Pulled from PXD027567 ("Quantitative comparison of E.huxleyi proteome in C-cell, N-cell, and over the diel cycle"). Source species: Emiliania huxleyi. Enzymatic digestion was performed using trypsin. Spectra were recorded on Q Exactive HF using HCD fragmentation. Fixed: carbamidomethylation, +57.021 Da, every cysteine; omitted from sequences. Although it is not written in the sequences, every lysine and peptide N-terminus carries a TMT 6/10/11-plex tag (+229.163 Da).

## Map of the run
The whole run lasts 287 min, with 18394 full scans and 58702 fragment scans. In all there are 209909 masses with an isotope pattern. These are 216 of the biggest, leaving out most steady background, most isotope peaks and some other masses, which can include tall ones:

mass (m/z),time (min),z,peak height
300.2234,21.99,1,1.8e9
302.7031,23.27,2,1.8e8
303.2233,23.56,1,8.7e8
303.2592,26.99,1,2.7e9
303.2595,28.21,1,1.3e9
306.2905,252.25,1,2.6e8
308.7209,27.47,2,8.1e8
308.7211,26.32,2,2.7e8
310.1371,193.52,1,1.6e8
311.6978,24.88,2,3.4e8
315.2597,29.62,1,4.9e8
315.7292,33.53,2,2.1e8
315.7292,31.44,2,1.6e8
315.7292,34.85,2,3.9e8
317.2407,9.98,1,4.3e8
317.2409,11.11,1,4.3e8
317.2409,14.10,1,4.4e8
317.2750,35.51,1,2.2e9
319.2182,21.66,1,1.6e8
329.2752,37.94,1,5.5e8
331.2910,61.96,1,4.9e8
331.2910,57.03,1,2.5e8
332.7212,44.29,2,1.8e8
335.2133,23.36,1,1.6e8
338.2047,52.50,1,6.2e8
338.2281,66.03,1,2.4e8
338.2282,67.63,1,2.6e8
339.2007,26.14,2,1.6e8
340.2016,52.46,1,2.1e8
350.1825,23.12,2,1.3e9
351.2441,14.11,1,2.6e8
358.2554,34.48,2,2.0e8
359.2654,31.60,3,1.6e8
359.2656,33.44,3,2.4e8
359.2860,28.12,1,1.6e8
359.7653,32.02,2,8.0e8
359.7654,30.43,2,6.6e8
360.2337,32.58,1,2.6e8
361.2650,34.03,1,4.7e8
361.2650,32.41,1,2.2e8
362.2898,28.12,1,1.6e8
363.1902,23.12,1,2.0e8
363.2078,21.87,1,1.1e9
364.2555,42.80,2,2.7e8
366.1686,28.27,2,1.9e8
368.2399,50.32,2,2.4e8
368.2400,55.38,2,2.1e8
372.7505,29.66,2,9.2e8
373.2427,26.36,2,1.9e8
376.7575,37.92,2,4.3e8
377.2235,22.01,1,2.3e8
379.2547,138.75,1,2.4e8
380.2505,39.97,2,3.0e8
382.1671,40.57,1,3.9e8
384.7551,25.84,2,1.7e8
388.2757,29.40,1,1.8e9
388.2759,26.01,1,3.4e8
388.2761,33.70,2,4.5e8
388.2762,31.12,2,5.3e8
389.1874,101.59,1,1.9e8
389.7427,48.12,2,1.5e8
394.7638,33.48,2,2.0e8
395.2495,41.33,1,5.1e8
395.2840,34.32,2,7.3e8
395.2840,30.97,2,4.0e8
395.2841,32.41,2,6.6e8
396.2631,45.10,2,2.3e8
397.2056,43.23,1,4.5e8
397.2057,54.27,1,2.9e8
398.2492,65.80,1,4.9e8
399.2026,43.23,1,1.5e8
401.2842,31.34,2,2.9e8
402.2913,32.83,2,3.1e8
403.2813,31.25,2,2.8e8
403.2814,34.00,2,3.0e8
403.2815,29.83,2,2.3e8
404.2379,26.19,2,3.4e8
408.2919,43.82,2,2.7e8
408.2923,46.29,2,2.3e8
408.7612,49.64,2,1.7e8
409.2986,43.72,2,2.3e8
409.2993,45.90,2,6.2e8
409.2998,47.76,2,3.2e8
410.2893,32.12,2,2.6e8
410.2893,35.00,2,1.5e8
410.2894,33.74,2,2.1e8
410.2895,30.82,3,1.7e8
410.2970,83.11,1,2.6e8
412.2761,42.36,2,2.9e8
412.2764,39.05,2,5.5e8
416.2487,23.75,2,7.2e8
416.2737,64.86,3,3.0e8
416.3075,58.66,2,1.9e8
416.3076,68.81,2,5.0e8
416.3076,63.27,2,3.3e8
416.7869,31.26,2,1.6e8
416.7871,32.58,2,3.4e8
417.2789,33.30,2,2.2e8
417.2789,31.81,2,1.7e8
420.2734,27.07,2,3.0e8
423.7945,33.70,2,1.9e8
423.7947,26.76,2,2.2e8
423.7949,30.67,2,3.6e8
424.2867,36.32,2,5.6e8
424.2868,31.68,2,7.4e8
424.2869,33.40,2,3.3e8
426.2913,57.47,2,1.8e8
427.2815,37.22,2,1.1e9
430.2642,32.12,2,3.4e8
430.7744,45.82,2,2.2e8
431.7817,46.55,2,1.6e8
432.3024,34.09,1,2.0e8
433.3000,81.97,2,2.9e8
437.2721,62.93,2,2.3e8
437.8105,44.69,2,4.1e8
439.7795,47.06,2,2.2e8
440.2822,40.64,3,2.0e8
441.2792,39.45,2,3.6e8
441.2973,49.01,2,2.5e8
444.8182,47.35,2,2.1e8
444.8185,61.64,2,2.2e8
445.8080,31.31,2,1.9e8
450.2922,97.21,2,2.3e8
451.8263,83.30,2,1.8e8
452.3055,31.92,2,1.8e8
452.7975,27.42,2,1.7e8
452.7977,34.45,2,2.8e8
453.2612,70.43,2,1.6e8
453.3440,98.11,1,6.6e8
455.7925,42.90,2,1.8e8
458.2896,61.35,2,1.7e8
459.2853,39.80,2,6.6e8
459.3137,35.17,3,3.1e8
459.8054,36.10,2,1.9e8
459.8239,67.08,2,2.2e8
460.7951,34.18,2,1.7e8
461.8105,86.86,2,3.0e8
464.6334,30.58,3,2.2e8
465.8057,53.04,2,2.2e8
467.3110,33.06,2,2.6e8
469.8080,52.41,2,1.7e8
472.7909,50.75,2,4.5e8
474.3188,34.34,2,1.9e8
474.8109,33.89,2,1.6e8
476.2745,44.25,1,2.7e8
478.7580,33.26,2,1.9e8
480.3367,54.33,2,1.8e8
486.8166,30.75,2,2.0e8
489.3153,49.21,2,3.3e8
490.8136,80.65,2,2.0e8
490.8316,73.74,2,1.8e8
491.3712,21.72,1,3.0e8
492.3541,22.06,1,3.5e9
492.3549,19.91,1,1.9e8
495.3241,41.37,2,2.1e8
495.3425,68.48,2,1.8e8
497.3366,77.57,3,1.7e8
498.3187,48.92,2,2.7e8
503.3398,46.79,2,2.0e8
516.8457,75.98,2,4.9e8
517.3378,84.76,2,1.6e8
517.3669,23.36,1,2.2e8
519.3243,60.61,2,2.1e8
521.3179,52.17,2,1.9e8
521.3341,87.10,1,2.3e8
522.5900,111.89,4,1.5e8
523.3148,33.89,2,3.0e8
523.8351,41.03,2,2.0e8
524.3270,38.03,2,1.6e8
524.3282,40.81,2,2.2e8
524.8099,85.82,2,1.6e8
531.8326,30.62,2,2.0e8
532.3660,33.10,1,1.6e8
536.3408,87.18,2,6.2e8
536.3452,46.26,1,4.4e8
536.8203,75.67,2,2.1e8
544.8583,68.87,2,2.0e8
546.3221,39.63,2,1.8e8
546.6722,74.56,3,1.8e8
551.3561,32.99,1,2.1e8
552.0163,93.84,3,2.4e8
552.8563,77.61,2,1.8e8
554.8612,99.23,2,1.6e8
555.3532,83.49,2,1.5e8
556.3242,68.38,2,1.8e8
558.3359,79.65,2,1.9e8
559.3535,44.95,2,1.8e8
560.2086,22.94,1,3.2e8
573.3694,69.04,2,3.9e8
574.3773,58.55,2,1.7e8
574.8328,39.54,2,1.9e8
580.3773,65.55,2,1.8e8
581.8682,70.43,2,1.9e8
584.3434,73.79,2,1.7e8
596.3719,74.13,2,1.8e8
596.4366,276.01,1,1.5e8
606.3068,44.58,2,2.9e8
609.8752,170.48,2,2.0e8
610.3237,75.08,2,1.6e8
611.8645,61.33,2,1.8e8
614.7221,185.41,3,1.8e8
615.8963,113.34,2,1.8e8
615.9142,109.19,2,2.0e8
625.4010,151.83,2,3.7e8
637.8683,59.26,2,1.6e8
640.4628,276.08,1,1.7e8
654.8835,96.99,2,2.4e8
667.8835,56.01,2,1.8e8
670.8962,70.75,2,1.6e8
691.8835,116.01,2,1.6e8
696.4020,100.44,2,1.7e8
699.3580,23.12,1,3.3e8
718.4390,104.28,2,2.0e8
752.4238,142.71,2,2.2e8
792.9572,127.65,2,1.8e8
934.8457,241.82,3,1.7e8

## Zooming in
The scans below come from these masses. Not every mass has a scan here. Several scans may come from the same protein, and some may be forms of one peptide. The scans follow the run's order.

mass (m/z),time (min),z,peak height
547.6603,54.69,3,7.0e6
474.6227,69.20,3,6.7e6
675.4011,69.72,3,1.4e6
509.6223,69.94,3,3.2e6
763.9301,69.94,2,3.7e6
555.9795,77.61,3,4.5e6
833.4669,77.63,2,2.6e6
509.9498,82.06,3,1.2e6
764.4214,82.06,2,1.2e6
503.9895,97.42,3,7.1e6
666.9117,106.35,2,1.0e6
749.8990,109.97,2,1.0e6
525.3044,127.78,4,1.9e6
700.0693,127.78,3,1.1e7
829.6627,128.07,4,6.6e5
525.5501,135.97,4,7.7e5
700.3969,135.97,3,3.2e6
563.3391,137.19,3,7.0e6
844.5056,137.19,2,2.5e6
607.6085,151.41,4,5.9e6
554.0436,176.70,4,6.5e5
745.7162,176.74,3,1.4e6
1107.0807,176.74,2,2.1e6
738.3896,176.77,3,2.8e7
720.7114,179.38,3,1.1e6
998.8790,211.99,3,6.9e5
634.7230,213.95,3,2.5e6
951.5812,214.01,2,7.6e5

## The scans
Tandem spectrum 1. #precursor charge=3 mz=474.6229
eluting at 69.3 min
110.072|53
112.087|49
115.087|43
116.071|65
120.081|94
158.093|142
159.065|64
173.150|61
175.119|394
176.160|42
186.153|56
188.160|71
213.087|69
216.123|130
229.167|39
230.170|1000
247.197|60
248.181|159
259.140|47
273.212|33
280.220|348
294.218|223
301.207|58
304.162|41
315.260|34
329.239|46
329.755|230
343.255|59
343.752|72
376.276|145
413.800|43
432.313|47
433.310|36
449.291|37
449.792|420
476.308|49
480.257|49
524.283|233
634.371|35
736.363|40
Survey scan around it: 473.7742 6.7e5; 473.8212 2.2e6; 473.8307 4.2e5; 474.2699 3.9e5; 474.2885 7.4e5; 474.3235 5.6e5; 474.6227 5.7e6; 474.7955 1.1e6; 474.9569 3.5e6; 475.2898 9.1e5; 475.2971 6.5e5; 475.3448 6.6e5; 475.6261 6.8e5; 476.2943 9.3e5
Marked peaks: 175.119: y1; 524.283: y4; 736.363: y6; 294.218: b1 2+; 343.752: b2 2+; 449.792: b4 2+; 158.093: y1-NH3; 259.140: y2-NH3; 112.087: imm. R-NH3; 120.081: imm. F; 230.170: tag ion
Match: KVPDFTTR (prob. 98%)
From: Serine/threonine-protein phosphatase (EMIHUDRAFT_423224, R1DQM2)

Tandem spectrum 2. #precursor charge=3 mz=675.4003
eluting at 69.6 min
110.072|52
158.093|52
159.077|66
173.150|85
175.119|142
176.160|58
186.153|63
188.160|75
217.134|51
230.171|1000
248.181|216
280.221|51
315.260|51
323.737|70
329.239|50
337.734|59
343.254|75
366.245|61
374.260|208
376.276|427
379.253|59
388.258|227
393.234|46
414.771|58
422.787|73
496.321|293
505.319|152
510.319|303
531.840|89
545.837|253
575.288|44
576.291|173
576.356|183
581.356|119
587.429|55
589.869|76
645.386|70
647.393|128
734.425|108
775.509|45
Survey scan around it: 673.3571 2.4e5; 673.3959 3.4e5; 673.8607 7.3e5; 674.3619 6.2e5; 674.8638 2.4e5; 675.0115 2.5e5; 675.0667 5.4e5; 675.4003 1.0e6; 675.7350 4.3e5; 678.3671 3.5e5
Marked peaks: 376.276: y1; 505.319: y2; 576.356: y3; 647.393: y4; 734.425: y5; 587.429: b1; 337.734: b2 2+; 775.509: b3; 388.258: b3 2+; 510.319: b5 2+; 545.837: b6 2+; 581.356: b7 2+; 645.386: b8 2+; 379.253: b3-H2O 2+; 159.077: SA internal; 230.171: tag ion
Match: KSTPFAAQSAAEK picked at isotope +1 (prob. 99%)
From: Small ribosomal subunit protein uS11c (rps11, Q4G348)

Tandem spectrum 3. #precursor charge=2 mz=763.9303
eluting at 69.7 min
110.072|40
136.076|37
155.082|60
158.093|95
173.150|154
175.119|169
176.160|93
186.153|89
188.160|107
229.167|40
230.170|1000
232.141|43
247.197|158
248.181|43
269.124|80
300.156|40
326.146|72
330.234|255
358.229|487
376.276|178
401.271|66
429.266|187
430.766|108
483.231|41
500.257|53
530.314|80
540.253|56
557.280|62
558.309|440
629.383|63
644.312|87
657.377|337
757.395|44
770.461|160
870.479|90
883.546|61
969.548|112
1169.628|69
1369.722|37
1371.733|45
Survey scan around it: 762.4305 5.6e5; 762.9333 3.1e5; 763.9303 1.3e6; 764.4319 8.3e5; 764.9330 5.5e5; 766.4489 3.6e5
Marked peaks: 175.119: y1; 232.141: y2; 500.257: y5; 557.280: y6; 644.312: y7; 757.395: y8; 870.479: y9; 969.548: y10; 1169.628: y12; 358.229: b1; 429.266: b2; 558.309: b3; 657.377: b4; 770.461: b5; 883.546: b6; 158.093: y1-NH3; 483.231: y5-NH3; 540.253: y6-NH3; 330.234: a1; 401.271: a2; 530.314: a3; 629.383: a4; 155.082: GP internal; 269.124: PGN internal; 300.156: AEV internal; 326.146: GPGN internal; 230.170: tag ion
Match: QAEVIISGPGNGR (prob. 99%)
From: Small ribosomal subunit protein uS11c (rps11, Q4G348)

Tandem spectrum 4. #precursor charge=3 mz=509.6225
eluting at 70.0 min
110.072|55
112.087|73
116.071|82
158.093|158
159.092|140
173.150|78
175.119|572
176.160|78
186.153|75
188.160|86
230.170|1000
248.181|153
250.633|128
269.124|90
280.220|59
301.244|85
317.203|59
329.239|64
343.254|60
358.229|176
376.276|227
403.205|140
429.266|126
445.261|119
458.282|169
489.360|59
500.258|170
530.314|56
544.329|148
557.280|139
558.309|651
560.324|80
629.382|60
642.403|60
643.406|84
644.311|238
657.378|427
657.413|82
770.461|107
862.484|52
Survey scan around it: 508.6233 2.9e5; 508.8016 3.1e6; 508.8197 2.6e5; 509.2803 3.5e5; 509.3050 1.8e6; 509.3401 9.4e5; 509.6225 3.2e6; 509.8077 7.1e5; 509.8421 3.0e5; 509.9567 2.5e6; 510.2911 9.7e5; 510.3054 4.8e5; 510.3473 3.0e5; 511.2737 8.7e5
Same neutral mass as scan 3, in a different charge state and at about the same time. Recurring here: that scan's b2, b3, b4, b5, y1, y5, y6 and y7.
Marked peaks: 175.119: y1; 403.205: y4; 500.258: y5; 250.633: y5 2+; 557.280: y6; 644.311: y7; 358.229: b1; 429.266: b2; 558.309: b3; 657.378: b4; 770.461: b5; 158.093: y1-NH3; 530.314: a3; 629.382: a4; 269.124: PGN internal; 112.087: imm. R-NH3; 230.170: tag ion
Match: QAEVIISGPGNGR (prob. 99%)
From: Small ribosomal subunit protein uS11c (rps11, Q4G348)

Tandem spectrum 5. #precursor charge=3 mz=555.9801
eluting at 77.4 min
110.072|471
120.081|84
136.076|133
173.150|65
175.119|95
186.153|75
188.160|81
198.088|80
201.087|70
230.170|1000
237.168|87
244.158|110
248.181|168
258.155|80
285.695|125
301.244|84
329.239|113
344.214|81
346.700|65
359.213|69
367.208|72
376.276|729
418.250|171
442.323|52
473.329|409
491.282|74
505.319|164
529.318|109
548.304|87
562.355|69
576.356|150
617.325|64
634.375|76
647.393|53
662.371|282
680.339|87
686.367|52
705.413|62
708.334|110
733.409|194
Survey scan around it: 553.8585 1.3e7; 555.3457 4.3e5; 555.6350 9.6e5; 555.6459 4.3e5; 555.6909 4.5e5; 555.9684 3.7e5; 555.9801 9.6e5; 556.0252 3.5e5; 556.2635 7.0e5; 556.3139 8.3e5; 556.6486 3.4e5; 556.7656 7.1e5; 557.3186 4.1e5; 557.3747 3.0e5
Marked peaks: 376.276: y1; 505.319: y2; 576.356: y3; 647.393: y4; 418.250: b2; 662.371: b4; 733.409: b5; 244.158: y2-H2O 2+; 634.375: a4; 705.413: a5; 120.081: imm. F; 230.170: tag ion
Match: STPFAAQSAAEK (prob. 99%)
From: Small ribosomal subunit protein uS11c (rps11, Q4G348)

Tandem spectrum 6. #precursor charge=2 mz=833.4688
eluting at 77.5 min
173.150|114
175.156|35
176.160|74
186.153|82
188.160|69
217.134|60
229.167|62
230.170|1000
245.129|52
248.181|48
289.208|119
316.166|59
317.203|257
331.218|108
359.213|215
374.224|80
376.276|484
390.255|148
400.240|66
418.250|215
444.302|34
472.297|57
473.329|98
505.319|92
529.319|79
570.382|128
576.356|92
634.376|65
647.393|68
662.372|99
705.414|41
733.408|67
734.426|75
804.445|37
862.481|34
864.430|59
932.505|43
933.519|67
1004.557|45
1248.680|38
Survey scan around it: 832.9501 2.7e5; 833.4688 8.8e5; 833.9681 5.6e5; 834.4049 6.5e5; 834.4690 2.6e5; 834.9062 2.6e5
Same neutral mass as scan 5, in a different charge state and at about the same time. Shared peaks include scan 5's b2, b4, b5, y1, y2, y3 and y4.
Marked peaks: 376.276: y1; 505.319: y2; 576.356: y3; 647.393: y4; 734.426: y5; 862.481: y6; 933.519: y7; 1004.557: y8; 1248.680: y10; 317.203: b1; 418.250: b2; 662.372: b4; 733.408: b5; 804.445: b6; 932.505: b7; 400.240: b2-H2O; 289.208: a1; 390.255: a2; 634.376: a4; 705.414: a5; 217.134: PF-CO internal; 245.129: PF internal; 316.166: PFA internal; 230.170: tag ion
Match: STPFAAQSAAEK (prob. 99%)
From: Small ribosomal subunit protein uS11c (rps11, Q4G348)

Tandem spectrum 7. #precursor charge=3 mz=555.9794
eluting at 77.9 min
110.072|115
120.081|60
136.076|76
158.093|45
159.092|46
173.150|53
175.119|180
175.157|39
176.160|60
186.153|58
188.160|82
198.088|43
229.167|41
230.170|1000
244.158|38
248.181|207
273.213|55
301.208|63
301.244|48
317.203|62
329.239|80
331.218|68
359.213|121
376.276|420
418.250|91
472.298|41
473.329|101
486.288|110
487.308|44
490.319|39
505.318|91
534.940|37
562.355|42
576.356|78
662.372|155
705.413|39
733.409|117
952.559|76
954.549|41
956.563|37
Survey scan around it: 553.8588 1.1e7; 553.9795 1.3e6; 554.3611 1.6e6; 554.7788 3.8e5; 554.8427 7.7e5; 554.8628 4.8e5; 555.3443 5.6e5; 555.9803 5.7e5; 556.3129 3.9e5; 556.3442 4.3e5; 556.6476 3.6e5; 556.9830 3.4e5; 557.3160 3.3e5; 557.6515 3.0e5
Same precursor as scan 5. Shared peaks include that scan's b2, b4, b5, y1, y2 and y3.
Marked peaks: 376.276: y1; 505.318: y2; 576.356: y3; 317.203: b1; 418.250: b2; 662.372: b4; 733.409: b5; 244.158: y2-H2O 2+; 487.308: a3; 705.413: a5; 120.081: imm. F; 230.170: tag ion
Match: STPFAAQSAAEK (prob. 99%)
From: Small ribosomal subunit protein uS11c (rps11, Q4G348)

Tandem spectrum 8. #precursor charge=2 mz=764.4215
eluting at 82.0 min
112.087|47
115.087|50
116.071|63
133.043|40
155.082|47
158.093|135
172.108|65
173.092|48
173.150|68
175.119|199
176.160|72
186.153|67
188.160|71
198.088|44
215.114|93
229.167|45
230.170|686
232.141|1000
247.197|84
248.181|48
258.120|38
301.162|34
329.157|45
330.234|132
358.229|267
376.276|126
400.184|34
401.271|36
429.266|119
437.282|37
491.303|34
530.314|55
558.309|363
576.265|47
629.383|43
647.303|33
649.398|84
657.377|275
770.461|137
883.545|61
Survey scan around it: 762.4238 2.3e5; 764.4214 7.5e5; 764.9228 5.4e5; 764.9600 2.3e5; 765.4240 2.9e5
Against scan 3, this peptide measures about 0.98 Da heavier. Shared peaks include that scan's b1, b2, b3, b4, b5, b6, y1 and y2.
Marked peaks: 175.119: y1; 232.141: y2; 358.229: b1; 429.266: b2; 558.309: b3; 657.377: b4; 770.461: b5; 883.545: b6; 158.093: y1-NH3; 215.114: y2-NH3; 329.157: y3-H2O; 330.234: a1; 401.271: a2; 530.314: a3; 629.383: a4; 155.082: GP internal; 112.087: imm. R-NH3; 230.170: tag ion
Match: QAEVIISGPGN(deam)GR (prob. 98%)
From: Small ribosomal subunit protein uS11c (rps11, Q4G348)

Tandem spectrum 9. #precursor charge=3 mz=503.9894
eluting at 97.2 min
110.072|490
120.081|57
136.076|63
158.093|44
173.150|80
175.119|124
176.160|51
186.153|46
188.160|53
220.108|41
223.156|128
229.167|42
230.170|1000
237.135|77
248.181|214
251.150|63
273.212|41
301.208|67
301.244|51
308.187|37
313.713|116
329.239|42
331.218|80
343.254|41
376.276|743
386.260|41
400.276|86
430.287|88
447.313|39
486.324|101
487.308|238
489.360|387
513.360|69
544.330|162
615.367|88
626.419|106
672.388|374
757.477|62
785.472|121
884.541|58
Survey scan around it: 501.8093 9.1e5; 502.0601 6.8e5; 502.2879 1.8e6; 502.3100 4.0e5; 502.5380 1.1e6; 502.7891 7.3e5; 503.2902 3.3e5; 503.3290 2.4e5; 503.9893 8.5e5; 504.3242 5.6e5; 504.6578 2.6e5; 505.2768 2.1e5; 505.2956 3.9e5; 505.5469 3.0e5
Marked peaks: 376.276: y1; 489.360: y2; 626.419: y3; 313.713: y3 2+; 331.218: b1; 430.287: b2; 544.330: b3; 615.367: b4; 672.388: b5; 785.472: b6; 884.541: b7; 757.477: a6; 223.156: HI-CO internal; 237.135: VH internal; 251.150: HI internal; 110.072: imm. H; 230.170: tag ion
Match: TVNAGIVHIK (prob. 99%)
From: Small ribosomal subunit protein uS11c (rps11, Q4G348)

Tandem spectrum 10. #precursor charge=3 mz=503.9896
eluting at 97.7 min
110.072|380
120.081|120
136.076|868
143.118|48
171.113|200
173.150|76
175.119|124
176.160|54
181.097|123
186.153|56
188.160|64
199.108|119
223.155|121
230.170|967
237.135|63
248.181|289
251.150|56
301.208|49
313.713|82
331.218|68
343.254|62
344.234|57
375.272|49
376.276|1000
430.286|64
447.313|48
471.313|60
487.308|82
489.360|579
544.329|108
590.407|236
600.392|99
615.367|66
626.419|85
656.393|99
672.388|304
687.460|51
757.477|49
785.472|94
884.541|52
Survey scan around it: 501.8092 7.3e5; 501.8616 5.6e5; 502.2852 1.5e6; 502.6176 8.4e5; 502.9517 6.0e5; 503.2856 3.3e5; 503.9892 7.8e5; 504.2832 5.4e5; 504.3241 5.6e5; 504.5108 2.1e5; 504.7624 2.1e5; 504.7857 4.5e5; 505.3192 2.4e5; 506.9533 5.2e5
Same precursor as scan 9. Shared peaks include that scan's b4, b5, b6, b7, y1, y2, y3 and y3 2+.
Marked peaks: 376.276: y1; 489.360: y2; 626.419: y3; 313.713: y3 2+; 331.218: b1; 430.286: b2; 544.329: b3; 615.367: b4; 672.388: b5; 785.472: b6; 884.541: b7; 757.477: a6; 143.118: GI-CO internal; 171.113: GI internal; 223.155: HI-CO internal; 237.135: VH internal; 251.150: HI internal; 110.072: imm. H; 230.170: tag ion
Match: TVNAGIVHIK (prob. 99%)
From: Small ribosomal subunit protein uS11c (rps11, Q4G348)

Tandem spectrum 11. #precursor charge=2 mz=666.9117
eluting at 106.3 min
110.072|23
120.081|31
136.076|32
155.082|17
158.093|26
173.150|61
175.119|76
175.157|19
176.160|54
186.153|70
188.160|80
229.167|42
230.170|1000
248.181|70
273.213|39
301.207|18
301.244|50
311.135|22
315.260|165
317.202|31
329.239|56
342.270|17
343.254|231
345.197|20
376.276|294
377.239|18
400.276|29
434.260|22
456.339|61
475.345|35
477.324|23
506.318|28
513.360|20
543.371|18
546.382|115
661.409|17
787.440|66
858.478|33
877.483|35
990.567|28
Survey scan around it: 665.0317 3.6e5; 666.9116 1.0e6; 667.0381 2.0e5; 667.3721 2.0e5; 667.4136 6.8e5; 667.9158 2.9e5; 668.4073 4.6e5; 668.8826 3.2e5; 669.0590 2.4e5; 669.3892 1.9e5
Marked peaks: 376.276: y1; 475.345: y2; 546.382: y3; 661.409: y4; 877.483: y6; 990.567: y7; 343.254: b1; 456.339: b2; 543.371: b3; 787.440: b5; 858.478: b6; 315.260: a1; 230.170: tag ion
Match: IISEDAVK (prob. 99%)
From: Serine/threonine-protein phosphatase (EMIHUDRAFT_423224, R1DQM2)

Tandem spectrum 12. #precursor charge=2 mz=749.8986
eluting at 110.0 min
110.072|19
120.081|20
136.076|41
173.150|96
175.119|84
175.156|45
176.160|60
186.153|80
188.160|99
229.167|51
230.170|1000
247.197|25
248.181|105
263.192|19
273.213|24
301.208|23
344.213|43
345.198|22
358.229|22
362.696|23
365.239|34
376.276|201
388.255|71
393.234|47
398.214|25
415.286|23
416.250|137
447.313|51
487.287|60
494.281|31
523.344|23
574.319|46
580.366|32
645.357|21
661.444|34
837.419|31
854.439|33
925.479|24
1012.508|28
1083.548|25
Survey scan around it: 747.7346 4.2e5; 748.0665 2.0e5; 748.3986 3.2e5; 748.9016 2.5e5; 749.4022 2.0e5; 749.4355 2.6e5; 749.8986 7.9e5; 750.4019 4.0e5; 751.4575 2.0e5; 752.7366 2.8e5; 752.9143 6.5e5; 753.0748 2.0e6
Marked peaks: 376.276: y1; 523.344: y2; 580.366: y3; 854.439: y6; 925.479: y7; 1012.508: y8; 1083.548: y9; 416.250: b1; 487.287: b2; 574.319: b3; 645.357: b4; 837.419: y6-NH3; 388.255: a1; 120.081: imm. F; 230.170: tag ion
Match: WASAGGCGFK (prob. 99%)
From: Small ribosomal subunit protein uS11c (rps11, Q4G348)

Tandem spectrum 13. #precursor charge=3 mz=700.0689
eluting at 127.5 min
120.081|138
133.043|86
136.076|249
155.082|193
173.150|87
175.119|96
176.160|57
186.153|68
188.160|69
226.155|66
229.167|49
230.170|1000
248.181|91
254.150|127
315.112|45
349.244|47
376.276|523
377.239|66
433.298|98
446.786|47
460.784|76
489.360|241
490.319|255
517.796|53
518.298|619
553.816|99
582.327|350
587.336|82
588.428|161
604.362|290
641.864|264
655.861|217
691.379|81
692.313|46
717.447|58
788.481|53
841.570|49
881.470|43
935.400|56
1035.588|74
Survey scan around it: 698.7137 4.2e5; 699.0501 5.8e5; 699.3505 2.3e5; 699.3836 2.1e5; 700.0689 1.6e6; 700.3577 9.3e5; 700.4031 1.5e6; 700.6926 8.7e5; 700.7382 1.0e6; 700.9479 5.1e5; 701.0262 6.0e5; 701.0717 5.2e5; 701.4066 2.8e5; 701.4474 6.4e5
Marked peaks: 376.276: y1; 433.298: y2; 490.319: y3; 604.362: y4; 717.447: y5; 788.481: y6; 377.239: b1; 460.784: b4 2+; 1035.588: b5; 518.298: b5 2+; 553.816: b6 2+; 582.327: b7 2+; 655.861: b8 2+; 691.379: b9 2+; 587.336: y4-NH3; 349.244: a1; 120.081: imm. F; 230.170: tag ion
Match: FKGEDAGFAINGGK (prob. 99%)
From: SnoaL-like domain-containing protein (EMIHUDRAFT_443720, R1CQ20)

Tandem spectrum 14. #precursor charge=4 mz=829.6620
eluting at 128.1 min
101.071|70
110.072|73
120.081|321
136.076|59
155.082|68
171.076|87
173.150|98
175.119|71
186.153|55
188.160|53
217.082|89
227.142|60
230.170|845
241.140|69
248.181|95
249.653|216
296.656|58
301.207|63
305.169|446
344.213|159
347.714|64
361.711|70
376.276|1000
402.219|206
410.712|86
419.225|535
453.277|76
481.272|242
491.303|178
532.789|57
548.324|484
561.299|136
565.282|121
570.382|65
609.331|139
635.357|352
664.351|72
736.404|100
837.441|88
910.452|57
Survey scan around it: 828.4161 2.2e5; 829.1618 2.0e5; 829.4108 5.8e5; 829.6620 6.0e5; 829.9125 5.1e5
Marked peaks: 376.276: y1; 491.303: y2; 548.324: y3; 635.357: y4; 736.404: y5; 344.213: b1; 481.272: b2; 241.140: b2 2+; 609.331: b3; 305.169: b3 2+; 361.711: b4 2+; 837.441: b5; 419.225: b5 2+; 532.789: b7 2+; 561.299: b8 2+; 296.656: b3-NH3 2+; 410.712: b5-NH3 2+; 453.277: a2; 217.082: TD internal; 101.071: imm. Q; 110.072: imm. H; 120.081: imm. F; 136.076: imm. Y; 230.170: tag ion
Match: NHQIDLNGATAQAM(ox)GDYVFTDATSGDK picked at isotope +1 (prob. 90%)
From: SnoaL-like domain-containing protein (EMIHUDRAFT_443720, R1CQ20)

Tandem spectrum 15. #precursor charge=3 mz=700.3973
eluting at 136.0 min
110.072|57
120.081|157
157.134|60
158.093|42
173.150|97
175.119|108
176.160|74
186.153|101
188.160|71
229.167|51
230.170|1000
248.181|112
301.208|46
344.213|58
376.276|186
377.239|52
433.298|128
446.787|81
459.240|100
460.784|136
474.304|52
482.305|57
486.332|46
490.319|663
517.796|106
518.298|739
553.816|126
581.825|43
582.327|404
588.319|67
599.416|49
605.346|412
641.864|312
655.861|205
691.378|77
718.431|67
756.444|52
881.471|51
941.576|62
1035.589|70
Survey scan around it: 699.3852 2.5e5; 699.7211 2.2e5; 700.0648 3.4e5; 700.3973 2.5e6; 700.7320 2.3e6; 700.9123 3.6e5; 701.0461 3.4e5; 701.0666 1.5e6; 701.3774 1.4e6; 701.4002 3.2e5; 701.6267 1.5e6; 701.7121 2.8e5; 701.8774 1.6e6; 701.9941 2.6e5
Relative to scan 13, this peptide measures about 0.99 Da heavier. Recurring here: scan 13's b5 2+, b6 2+, b7 2+, b8 2+, b9 2+, y1, y2 and y3. Shifted by that mass: that scan's y4 to 605.346, y5 to 718.431.
Marked peaks: 376.276: y1; 433.298: y2; 490.319: y3; 605.346: y4; 718.431: y5; 377.239: b1; 460.784: b4 2+; 1035.589: b5; 518.298: b5 2+; 553.816: b6 2+; 582.327: b7 2+; 655.861: b8 2+; 691.378: b9 2+; 588.319: y4-NH3; 120.081: imm. F; 230.170: tag ion
Match: FKGEDAGFAIN(deam)GGK (prob. 99%)
From: SnoaL-like domain-containing protein (EMIHUDRAFT_443720, R1CQ20)

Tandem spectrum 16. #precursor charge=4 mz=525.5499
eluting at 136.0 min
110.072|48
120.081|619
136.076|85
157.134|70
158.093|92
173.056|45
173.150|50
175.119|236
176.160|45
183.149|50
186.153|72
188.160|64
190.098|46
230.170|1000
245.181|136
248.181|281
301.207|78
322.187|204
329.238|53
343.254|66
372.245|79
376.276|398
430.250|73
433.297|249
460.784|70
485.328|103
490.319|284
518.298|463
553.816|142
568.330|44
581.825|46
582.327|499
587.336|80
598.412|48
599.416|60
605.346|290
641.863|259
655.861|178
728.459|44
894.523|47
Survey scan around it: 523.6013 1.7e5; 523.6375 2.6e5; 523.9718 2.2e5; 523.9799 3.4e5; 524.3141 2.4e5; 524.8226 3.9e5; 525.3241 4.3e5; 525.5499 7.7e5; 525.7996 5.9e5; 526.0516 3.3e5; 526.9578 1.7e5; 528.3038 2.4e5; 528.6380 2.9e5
Same neutral mass as scan 15, in a different charge state and at about the same time. Shared peaks include that scan's b5 2+, b6 2+, b7 2+, b8 2+, y1, y2, y3 and y4.
Marked peaks: 376.276: y1; 433.297: y2; 490.319: y3; 605.346: y4; 460.784: b4 2+; 518.298: b5 2+; 553.816: b6 2+; 582.327: b7 2+; 655.861: b8 2+; 587.336: y4-H2O; 173.056: N(deam)G internal; 120.081: imm. F; 230.170: tag ion
Match: FKGEDAGFAIN(deam)GGK (prob. 90%)
From: SnoaL-like domain-containing protein (EMIHUDRAFT_443720, R1CQ20)

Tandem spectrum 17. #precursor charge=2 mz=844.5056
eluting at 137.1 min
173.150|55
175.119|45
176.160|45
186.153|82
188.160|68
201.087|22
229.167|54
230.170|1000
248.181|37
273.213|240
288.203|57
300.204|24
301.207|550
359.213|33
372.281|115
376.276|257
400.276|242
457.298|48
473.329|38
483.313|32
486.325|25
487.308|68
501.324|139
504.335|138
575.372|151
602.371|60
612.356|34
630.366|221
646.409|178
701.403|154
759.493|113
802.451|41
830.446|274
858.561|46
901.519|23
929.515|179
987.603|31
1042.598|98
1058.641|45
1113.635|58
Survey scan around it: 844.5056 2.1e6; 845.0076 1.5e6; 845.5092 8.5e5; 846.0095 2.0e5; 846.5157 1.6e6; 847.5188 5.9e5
Marked peaks: 376.276: y1; 504.335: y2; 575.372: y3; 646.409: y4; 759.493: y5; 858.561: y6; 987.603: y7; 1058.641: y8; 301.207: b1; 400.276: b2; 501.324: b3; 630.366: b4; 701.403: b5; 830.446: b6; 929.515: b7; 1042.598: b8; 1113.635: b9; 486.325: y2-H2O; 487.308: y2-NH3; 483.313: b3-H2O; 612.356: b4-H2O; 273.213: a1; 372.281: a2; 473.329: a3; 602.371: a4; 802.451: a6; 901.519: a7; 201.087: EA internal; 230.170: tag ion
Match: AVTEAEVLAAQK (prob. 99%)
From: SnoaL-like domain-containing protein (EMIHUDRAFT_443720, R1CQ20)

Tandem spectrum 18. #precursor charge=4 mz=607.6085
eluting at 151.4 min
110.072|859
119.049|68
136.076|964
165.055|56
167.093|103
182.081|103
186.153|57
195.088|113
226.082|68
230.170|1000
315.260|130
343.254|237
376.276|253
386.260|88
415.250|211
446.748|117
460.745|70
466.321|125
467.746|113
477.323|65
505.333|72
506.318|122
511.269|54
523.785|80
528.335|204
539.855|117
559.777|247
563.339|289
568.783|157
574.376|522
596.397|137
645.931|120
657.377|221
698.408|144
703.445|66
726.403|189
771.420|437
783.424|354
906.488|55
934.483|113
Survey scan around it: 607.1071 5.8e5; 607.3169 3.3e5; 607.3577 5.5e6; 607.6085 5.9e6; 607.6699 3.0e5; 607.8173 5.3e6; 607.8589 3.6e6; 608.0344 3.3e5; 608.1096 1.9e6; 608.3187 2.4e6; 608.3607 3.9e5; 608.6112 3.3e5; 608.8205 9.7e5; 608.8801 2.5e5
Marked peaks: 376.276: y1; 477.323: y2; 574.376: y3; 466.321: y4 2+; 539.855: y5 2+; 596.397: y6 2+; 645.931: y7 2+; 703.445: y8 2+; 343.254: b1; 506.318: b2; 563.339: b3; 726.403: b4; 783.424: b5; 460.745: b6 2+; 511.269: b7 2+; 568.783: b8 2+; 559.777: b8-H2O 2+; 315.260: a1; 698.408: a4; 167.093: GH-CO internal; 195.088: GH internal; 505.333: FK internal; 110.072: imm. H; 136.076: imm. Y; 230.170: tag ion
Match: LYGYGHTDVLFKPTK picked at isotope +1 (prob. 99%)
From: SnoaL-like domain-containing protein (EMIHUDRAFT_443720, R1CQ20)

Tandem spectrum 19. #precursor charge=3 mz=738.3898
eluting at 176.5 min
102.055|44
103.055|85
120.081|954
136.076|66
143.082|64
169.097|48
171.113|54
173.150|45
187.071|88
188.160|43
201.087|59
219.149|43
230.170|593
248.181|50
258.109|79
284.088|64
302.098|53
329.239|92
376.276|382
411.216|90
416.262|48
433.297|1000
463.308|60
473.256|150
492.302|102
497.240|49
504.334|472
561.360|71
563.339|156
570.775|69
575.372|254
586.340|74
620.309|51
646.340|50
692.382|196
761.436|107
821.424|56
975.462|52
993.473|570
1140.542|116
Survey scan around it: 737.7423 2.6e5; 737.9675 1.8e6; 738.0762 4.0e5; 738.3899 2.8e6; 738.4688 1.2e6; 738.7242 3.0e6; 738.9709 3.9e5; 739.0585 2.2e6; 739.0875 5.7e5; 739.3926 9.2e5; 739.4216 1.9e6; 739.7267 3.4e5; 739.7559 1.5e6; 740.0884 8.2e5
Marked peaks: 376.276: y1; 433.297: y2; 504.334: y3; 575.372: y4; 761.436: y6; 329.239: b1; 492.302: b2; 563.339: b3; 692.382: b4; 821.424: b5; 993.473: b7; 1140.542: b8; 975.462: b7-H2O; 143.082: AA internal; 171.113: VA internal; 187.071: EG internal; 201.087: AE internal; 258.109: AGE internal; 284.088: EGD-H2O internal; 302.098: EGD internal; 102.055: imm. E; 120.081: imm. F; 136.076: imm. Y; 230.170: tag ion
Match: VYAEEGDFVAAAGEAAGK (prob. 99%)
From: SnoaL-like domain-containing protein (EMIHUDRAFT_443720, R1CQ20)

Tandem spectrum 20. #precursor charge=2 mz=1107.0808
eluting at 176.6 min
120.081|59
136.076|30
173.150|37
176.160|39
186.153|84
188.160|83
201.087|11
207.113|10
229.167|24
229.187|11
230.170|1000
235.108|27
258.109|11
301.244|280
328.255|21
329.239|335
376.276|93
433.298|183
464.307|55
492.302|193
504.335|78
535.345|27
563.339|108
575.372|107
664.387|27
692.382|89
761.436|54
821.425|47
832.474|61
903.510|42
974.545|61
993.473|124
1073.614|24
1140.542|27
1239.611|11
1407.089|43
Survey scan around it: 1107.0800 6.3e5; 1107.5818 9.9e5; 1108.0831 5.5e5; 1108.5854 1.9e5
The same neutral mass as scan 19, in a different charge state and at about the same time. Shared peaks include that scan's b5, b7, b8, y1, y2, y3, y4 and y6.
Marked peaks: 376.276: y1; 433.298: y2; 504.335: y3; 575.372: y4; 761.436: y6; 832.474: y7; 903.510: y8; 974.545: y9; 1073.614: y10; 329.239: b1; 492.302: b2; 563.339: b3; 692.382: b4; 821.425: b5; 993.473: b7; 1140.542: b8; 1239.611: b9; 301.244: a1; 464.307: a2; 535.345: a3; 664.387: a4; 201.087: AE internal; 207.113: YA-CO internal; 235.108: YA internal; 258.109: AGE internal; 120.081: imm. F; 136.076: imm. Y; 230.170: tag ion
Match: VYAEEGDFVAAAGEAAGK (prob. 99%)
From: SnoaL-like domain-containing protein (EMIHUDRAFT_443720, R1CQ20)

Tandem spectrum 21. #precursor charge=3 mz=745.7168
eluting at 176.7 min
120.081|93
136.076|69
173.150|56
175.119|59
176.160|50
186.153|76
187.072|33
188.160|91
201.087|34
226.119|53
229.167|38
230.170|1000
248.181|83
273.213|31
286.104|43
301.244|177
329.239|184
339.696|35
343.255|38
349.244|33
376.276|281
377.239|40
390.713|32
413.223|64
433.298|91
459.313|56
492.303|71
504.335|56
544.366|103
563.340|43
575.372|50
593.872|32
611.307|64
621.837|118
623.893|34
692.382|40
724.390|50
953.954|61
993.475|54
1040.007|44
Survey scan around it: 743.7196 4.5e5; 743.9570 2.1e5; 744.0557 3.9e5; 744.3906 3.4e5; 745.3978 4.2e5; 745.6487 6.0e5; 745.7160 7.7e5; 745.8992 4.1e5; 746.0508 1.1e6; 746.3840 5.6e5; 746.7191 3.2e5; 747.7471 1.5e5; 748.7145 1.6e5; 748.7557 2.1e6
Compared with scan 19, this peptide measures about 21.98 Da heavier. Shared peaks include scan 19's b2, b3, b4, b7, y1, y2, y3 and y4.
Marked peaks: 376.276: y1; 433.298: y2; 504.335: y3; 575.372: y4; 621.837: y11 2+; 953.954: y17 2+; 329.239: b1; 492.303: b2; 563.340: b3; 692.382: b4; 993.475: b7; 301.244: a1; 120.081: imm. F; 136.076: imm. Y; 230.170: tag ion
Match: VYAEEGDFVAAAGEAAGK with a sodium ion in place of a proton (+21.982 Da); the site is not settled (prob. 90%)
From: SnoaL-like domain-containing protein (EMIHUDRAFT_443720, R1CQ20)

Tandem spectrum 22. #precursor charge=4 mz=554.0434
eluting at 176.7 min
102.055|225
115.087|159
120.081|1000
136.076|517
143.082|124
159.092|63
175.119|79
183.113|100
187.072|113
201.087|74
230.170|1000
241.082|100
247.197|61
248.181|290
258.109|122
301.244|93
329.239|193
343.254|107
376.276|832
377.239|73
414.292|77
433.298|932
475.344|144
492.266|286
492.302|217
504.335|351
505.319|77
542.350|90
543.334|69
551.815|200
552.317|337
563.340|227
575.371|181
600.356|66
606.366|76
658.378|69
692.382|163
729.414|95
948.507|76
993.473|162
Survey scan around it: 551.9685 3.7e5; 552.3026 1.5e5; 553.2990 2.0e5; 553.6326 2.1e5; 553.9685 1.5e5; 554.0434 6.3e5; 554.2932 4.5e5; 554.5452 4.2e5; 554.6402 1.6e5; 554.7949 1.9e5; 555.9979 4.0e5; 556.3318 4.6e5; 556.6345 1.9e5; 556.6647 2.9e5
Same neutral mass as scan 20, in a different charge state and at about the same time. Shared peaks include scan 20's b2, b3, b4, b7, y1, y2, y3 and y4.
Marked peaks: 376.276: y1; 433.298: y2; 504.335: y3; 575.371: y4; 329.239: b1; 492.302: b2; 563.340: b3; 692.382: b4; 993.473: b7; 301.244: a1; 115.087: AA-CO internal; 143.082: AA internal; 187.072: EG internal; 201.087: AE internal; 258.109: AGE internal; 102.055: imm. E; 120.081: imm. F; 136.076: imm. Y; 230.170: tag ion
Match: VYAEEGDFVAAAGEAAGK (prob. 99%)
From: SnoaL-like domain-containing protein (EMIHUDRAFT_443720, R1CQ20)

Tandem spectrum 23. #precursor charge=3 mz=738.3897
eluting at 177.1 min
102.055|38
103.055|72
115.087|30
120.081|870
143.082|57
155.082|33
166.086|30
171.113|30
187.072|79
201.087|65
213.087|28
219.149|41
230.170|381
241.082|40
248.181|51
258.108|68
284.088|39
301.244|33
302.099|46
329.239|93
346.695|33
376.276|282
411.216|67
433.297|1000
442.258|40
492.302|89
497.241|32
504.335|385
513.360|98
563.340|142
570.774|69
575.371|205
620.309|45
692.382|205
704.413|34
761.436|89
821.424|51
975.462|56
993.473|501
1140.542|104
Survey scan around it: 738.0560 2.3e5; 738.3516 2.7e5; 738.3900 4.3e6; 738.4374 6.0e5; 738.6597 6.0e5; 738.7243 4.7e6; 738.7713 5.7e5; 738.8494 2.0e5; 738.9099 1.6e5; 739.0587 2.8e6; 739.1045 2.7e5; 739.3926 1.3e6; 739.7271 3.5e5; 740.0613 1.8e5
Same neutral mass as scan 20, in a different charge state and at about the same time. The peaks in common include scan 20's b5, b7, b8, y1, y2, y3, y4 and y6.
Marked peaks: 376.276: y1; 433.297: y2; 504.335: y3; 575.371: y4; 704.413: y5; 761.436: y6; 329.239: b1; 492.302: b2; 563.340: b3; 692.382: b4; 821.424: b5; 993.473: b7; 1140.542: b8; 975.462: b7-H2O; 301.244: a1; 115.087: AA-CO internal; 143.082: AA internal; 171.113: VA internal; 187.072: EG internal; 201.087: AE internal; 258.108: AGE internal; 284.088: EGD-H2O internal; 302.099: EGD internal; 102.055: imm. E; 120.081: imm. F; 230.170: tag ion
Match: VYAEEGDFVAAAGEAAGK (prob. 99%)
From: SnoaL-like domain-containing protein (EMIHUDRAFT_443720, R1CQ20)

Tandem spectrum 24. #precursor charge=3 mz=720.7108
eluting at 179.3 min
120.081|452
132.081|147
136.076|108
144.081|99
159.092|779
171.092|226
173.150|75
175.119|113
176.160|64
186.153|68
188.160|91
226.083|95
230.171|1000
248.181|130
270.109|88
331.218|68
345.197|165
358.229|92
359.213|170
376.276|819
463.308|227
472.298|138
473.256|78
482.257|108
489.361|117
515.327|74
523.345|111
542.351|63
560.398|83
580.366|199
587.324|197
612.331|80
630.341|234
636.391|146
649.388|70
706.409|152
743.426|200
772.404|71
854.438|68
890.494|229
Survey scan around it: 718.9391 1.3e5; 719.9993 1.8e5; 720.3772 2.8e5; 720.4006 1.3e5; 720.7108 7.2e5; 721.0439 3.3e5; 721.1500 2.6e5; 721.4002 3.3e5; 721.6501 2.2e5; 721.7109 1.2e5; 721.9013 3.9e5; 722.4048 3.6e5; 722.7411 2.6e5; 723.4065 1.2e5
Marked peaks: 376.276: y1; 523.345: y2; 580.366: y3; 854.438: y6; 358.229: b1; 630.341: b4; 743.426: b5; 890.494: b6; 612.331: b4-H2O; 120.081: imm. F; 159.092: imm. W; 230.171: tag ion
Match: QGNTLFWASAGGCGFK picked at isotope +1 (prob. 99%)
From: Small ribosomal subunit protein uS11c (rps11, Q4G348)

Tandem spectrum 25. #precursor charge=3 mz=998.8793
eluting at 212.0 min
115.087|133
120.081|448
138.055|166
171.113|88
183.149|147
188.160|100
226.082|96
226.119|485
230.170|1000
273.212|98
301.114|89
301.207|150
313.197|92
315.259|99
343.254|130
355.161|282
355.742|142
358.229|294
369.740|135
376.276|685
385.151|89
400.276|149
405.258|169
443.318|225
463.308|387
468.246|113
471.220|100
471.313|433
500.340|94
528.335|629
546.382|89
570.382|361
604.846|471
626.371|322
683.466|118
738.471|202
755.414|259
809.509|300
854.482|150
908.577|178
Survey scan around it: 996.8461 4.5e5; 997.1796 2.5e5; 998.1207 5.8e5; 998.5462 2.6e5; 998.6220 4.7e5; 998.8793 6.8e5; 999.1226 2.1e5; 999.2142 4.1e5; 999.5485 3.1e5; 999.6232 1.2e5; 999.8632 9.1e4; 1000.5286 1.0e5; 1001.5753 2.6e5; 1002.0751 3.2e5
Marked peaks: no assignments
Match: none found

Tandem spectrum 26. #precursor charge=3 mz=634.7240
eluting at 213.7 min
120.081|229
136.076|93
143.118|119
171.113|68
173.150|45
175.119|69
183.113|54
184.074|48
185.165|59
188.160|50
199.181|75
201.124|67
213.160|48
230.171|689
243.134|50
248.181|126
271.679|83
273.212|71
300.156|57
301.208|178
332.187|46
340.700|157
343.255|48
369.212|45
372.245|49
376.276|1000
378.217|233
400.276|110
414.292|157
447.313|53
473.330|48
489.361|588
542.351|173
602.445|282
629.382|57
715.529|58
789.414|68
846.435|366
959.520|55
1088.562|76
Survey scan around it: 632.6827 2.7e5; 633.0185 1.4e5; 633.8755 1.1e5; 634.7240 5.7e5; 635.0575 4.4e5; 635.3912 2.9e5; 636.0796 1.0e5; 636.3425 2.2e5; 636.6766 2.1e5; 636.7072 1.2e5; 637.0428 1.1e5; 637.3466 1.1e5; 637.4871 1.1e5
Marked peaks: 376.276: y1; 489.361: y2; 602.445: y3; 715.529: y4; 301.208: b1; 414.292: b2; 542.351: b3; 629.382: b4; 789.414: b5; 846.435: b6; 959.520: b7; 1088.562: b8; 273.212: a1; 143.118: GL-CO internal; 171.113: GL internal; 185.165: VL-CO internal; 213.160: VL internal; 243.134: LE internal; 300.156: GLE internal; 230.171: tag ion
Match: ALQSCGLEVLLIK (prob. 99%)
From: Small ribosomal subunit protein uS11c (rps11, Q4G348)

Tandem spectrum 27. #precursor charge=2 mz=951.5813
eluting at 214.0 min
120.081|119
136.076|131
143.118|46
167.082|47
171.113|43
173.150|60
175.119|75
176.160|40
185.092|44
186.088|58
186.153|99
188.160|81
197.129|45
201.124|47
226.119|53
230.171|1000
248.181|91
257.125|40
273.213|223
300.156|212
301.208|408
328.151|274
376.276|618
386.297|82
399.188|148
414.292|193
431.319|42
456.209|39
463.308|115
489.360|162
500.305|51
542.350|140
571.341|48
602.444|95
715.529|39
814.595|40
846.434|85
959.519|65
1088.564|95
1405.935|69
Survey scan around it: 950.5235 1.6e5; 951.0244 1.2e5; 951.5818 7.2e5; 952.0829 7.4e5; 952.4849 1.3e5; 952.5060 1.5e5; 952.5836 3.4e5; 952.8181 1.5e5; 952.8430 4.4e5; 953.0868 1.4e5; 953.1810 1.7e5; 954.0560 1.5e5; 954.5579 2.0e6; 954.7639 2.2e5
The same neutral mass as scan 26, at another charge and at about the same time. The peaks in common include scan 26's b3, b6, b7, b8, y1, y2, y3 and y4.
Marked peaks: 376.276: y1; 489.360: y2; 602.444: y3; 715.529: y4; 814.595: y5; 301.208: b1; 414.292: b2; 542.350: b3; 846.434: b6; 959.519: b7; 1088.564: b8; 273.213: a1; 386.297: a2; 143.118: GL-CO internal; 171.113: GL internal; 300.156: GLE internal; 230.171: tag ion
Match: ALQSCGLEVLLIK (prob. 99%)
From: Small ribosomal subunit protein uS11c (rps11, Q4G348)

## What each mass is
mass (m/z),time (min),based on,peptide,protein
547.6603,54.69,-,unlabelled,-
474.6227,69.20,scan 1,KVPDFTTR,Serine/threonine-protein phosphatase (R1DQM2)
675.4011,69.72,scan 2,KSTPFAAQSAAEK picked at isotope +1,rps11
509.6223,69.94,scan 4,QAEVIISGPGNGR,rps11
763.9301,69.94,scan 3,QAEVIISGPGNGR,rps11
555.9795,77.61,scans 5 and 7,STPFAAQSAAEK,rps11
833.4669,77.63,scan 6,STPFAAQSAAEK,rps11
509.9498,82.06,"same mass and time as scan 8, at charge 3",QAEVIISGPGN(deam)GR,rps11
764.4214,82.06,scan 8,QAEVIISGPGN(deam)GR,rps11
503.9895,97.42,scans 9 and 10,TVNAGIVHIK,rps11
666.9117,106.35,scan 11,IISEDAVK,Serine/threonine-protein phosphatase (R1DQM2)
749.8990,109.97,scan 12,WASAGGCGFK,rps11
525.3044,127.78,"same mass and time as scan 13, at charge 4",FKGEDAGFAINGGK,SnoaL-like domain-containing protein (R1CQ20)
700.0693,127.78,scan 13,FKGEDAGFAINGGK,SnoaL-like domain-containing protein (R1CQ20)
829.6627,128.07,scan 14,NHQIDLNGATAQAM(ox)GDYVFTDATSGDK picked at isotope +1,SnoaL-like domain-containing protein (R1CQ20)
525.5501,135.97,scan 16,FKGEDAGFAIN(deam)GGK,SnoaL-like domain-containing protein (R1CQ20)
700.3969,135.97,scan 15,FKGEDAGFAIN(deam)GGK,SnoaL-like domain-containing protein (R1CQ20)
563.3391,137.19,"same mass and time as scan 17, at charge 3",AVTEAEVLAAQK,SnoaL-like domain-containing protein (R1CQ20)
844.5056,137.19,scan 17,AVTEAEVLAAQK,SnoaL-like domain-containing protein (R1CQ20)
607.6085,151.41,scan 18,LYGYGHTDVLFKPTK picked at isotope +1,SnoaL-like domain-containing protein (R1CQ20)
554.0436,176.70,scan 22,VYAEEGDFVAAAGEAAGK,SnoaL-like domain-containing protein (R1CQ20)
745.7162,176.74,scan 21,"VYAEEGDFVAAAGEAAGK, carrying a sodium ion in place of a proton (+21.982 Da) at an undetermined site",SnoaL-like domain-containing protein (R1CQ20)
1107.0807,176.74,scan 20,VYAEEGDFVAAAGEAAGK,SnoaL-like domain-containing protein (R1CQ20)
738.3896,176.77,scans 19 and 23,VYAEEGDFVAAAGEAAGK,SnoaL-like domain-containing protein (R1CQ20)
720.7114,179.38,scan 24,QGNTLFWASAGGCGFK picked at isotope +1,rps11
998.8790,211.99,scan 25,unlabelled,-
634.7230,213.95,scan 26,ALQSCGLEVLLIK,rps11
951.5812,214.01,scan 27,ALQSCGLEVLLIK,rps11

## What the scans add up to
- Scans 1 and 11: 2 peptides of Serine/threonine-protein phosphatase (EMIHUDRAFT_423224, R1DQM2). These scans cover residues 23-30 and 300-307 of its 313 residues.
- Scans 2, 3, 4, 5, 6, 7, 8, 9, 10, 12, 24, 26 and 27: 7 peptides of Small ribosomal subunit protein uS11c (rps11, Q4G348). These scans cover residues 16-25, 39-54, 58-70, 82-94 and 100-112 of its 130 residues.
- Scans 13, 14, 15, 16, 17, 18, 19, 20, 21, 22 and 23: 5 peptides of SnoaL-like domain-containing protein (EMIHUDRAFT_443720, R1CQ20). These scans cover residues 244-255, 267-299, 327-340 and 349-375 of its 405 residues.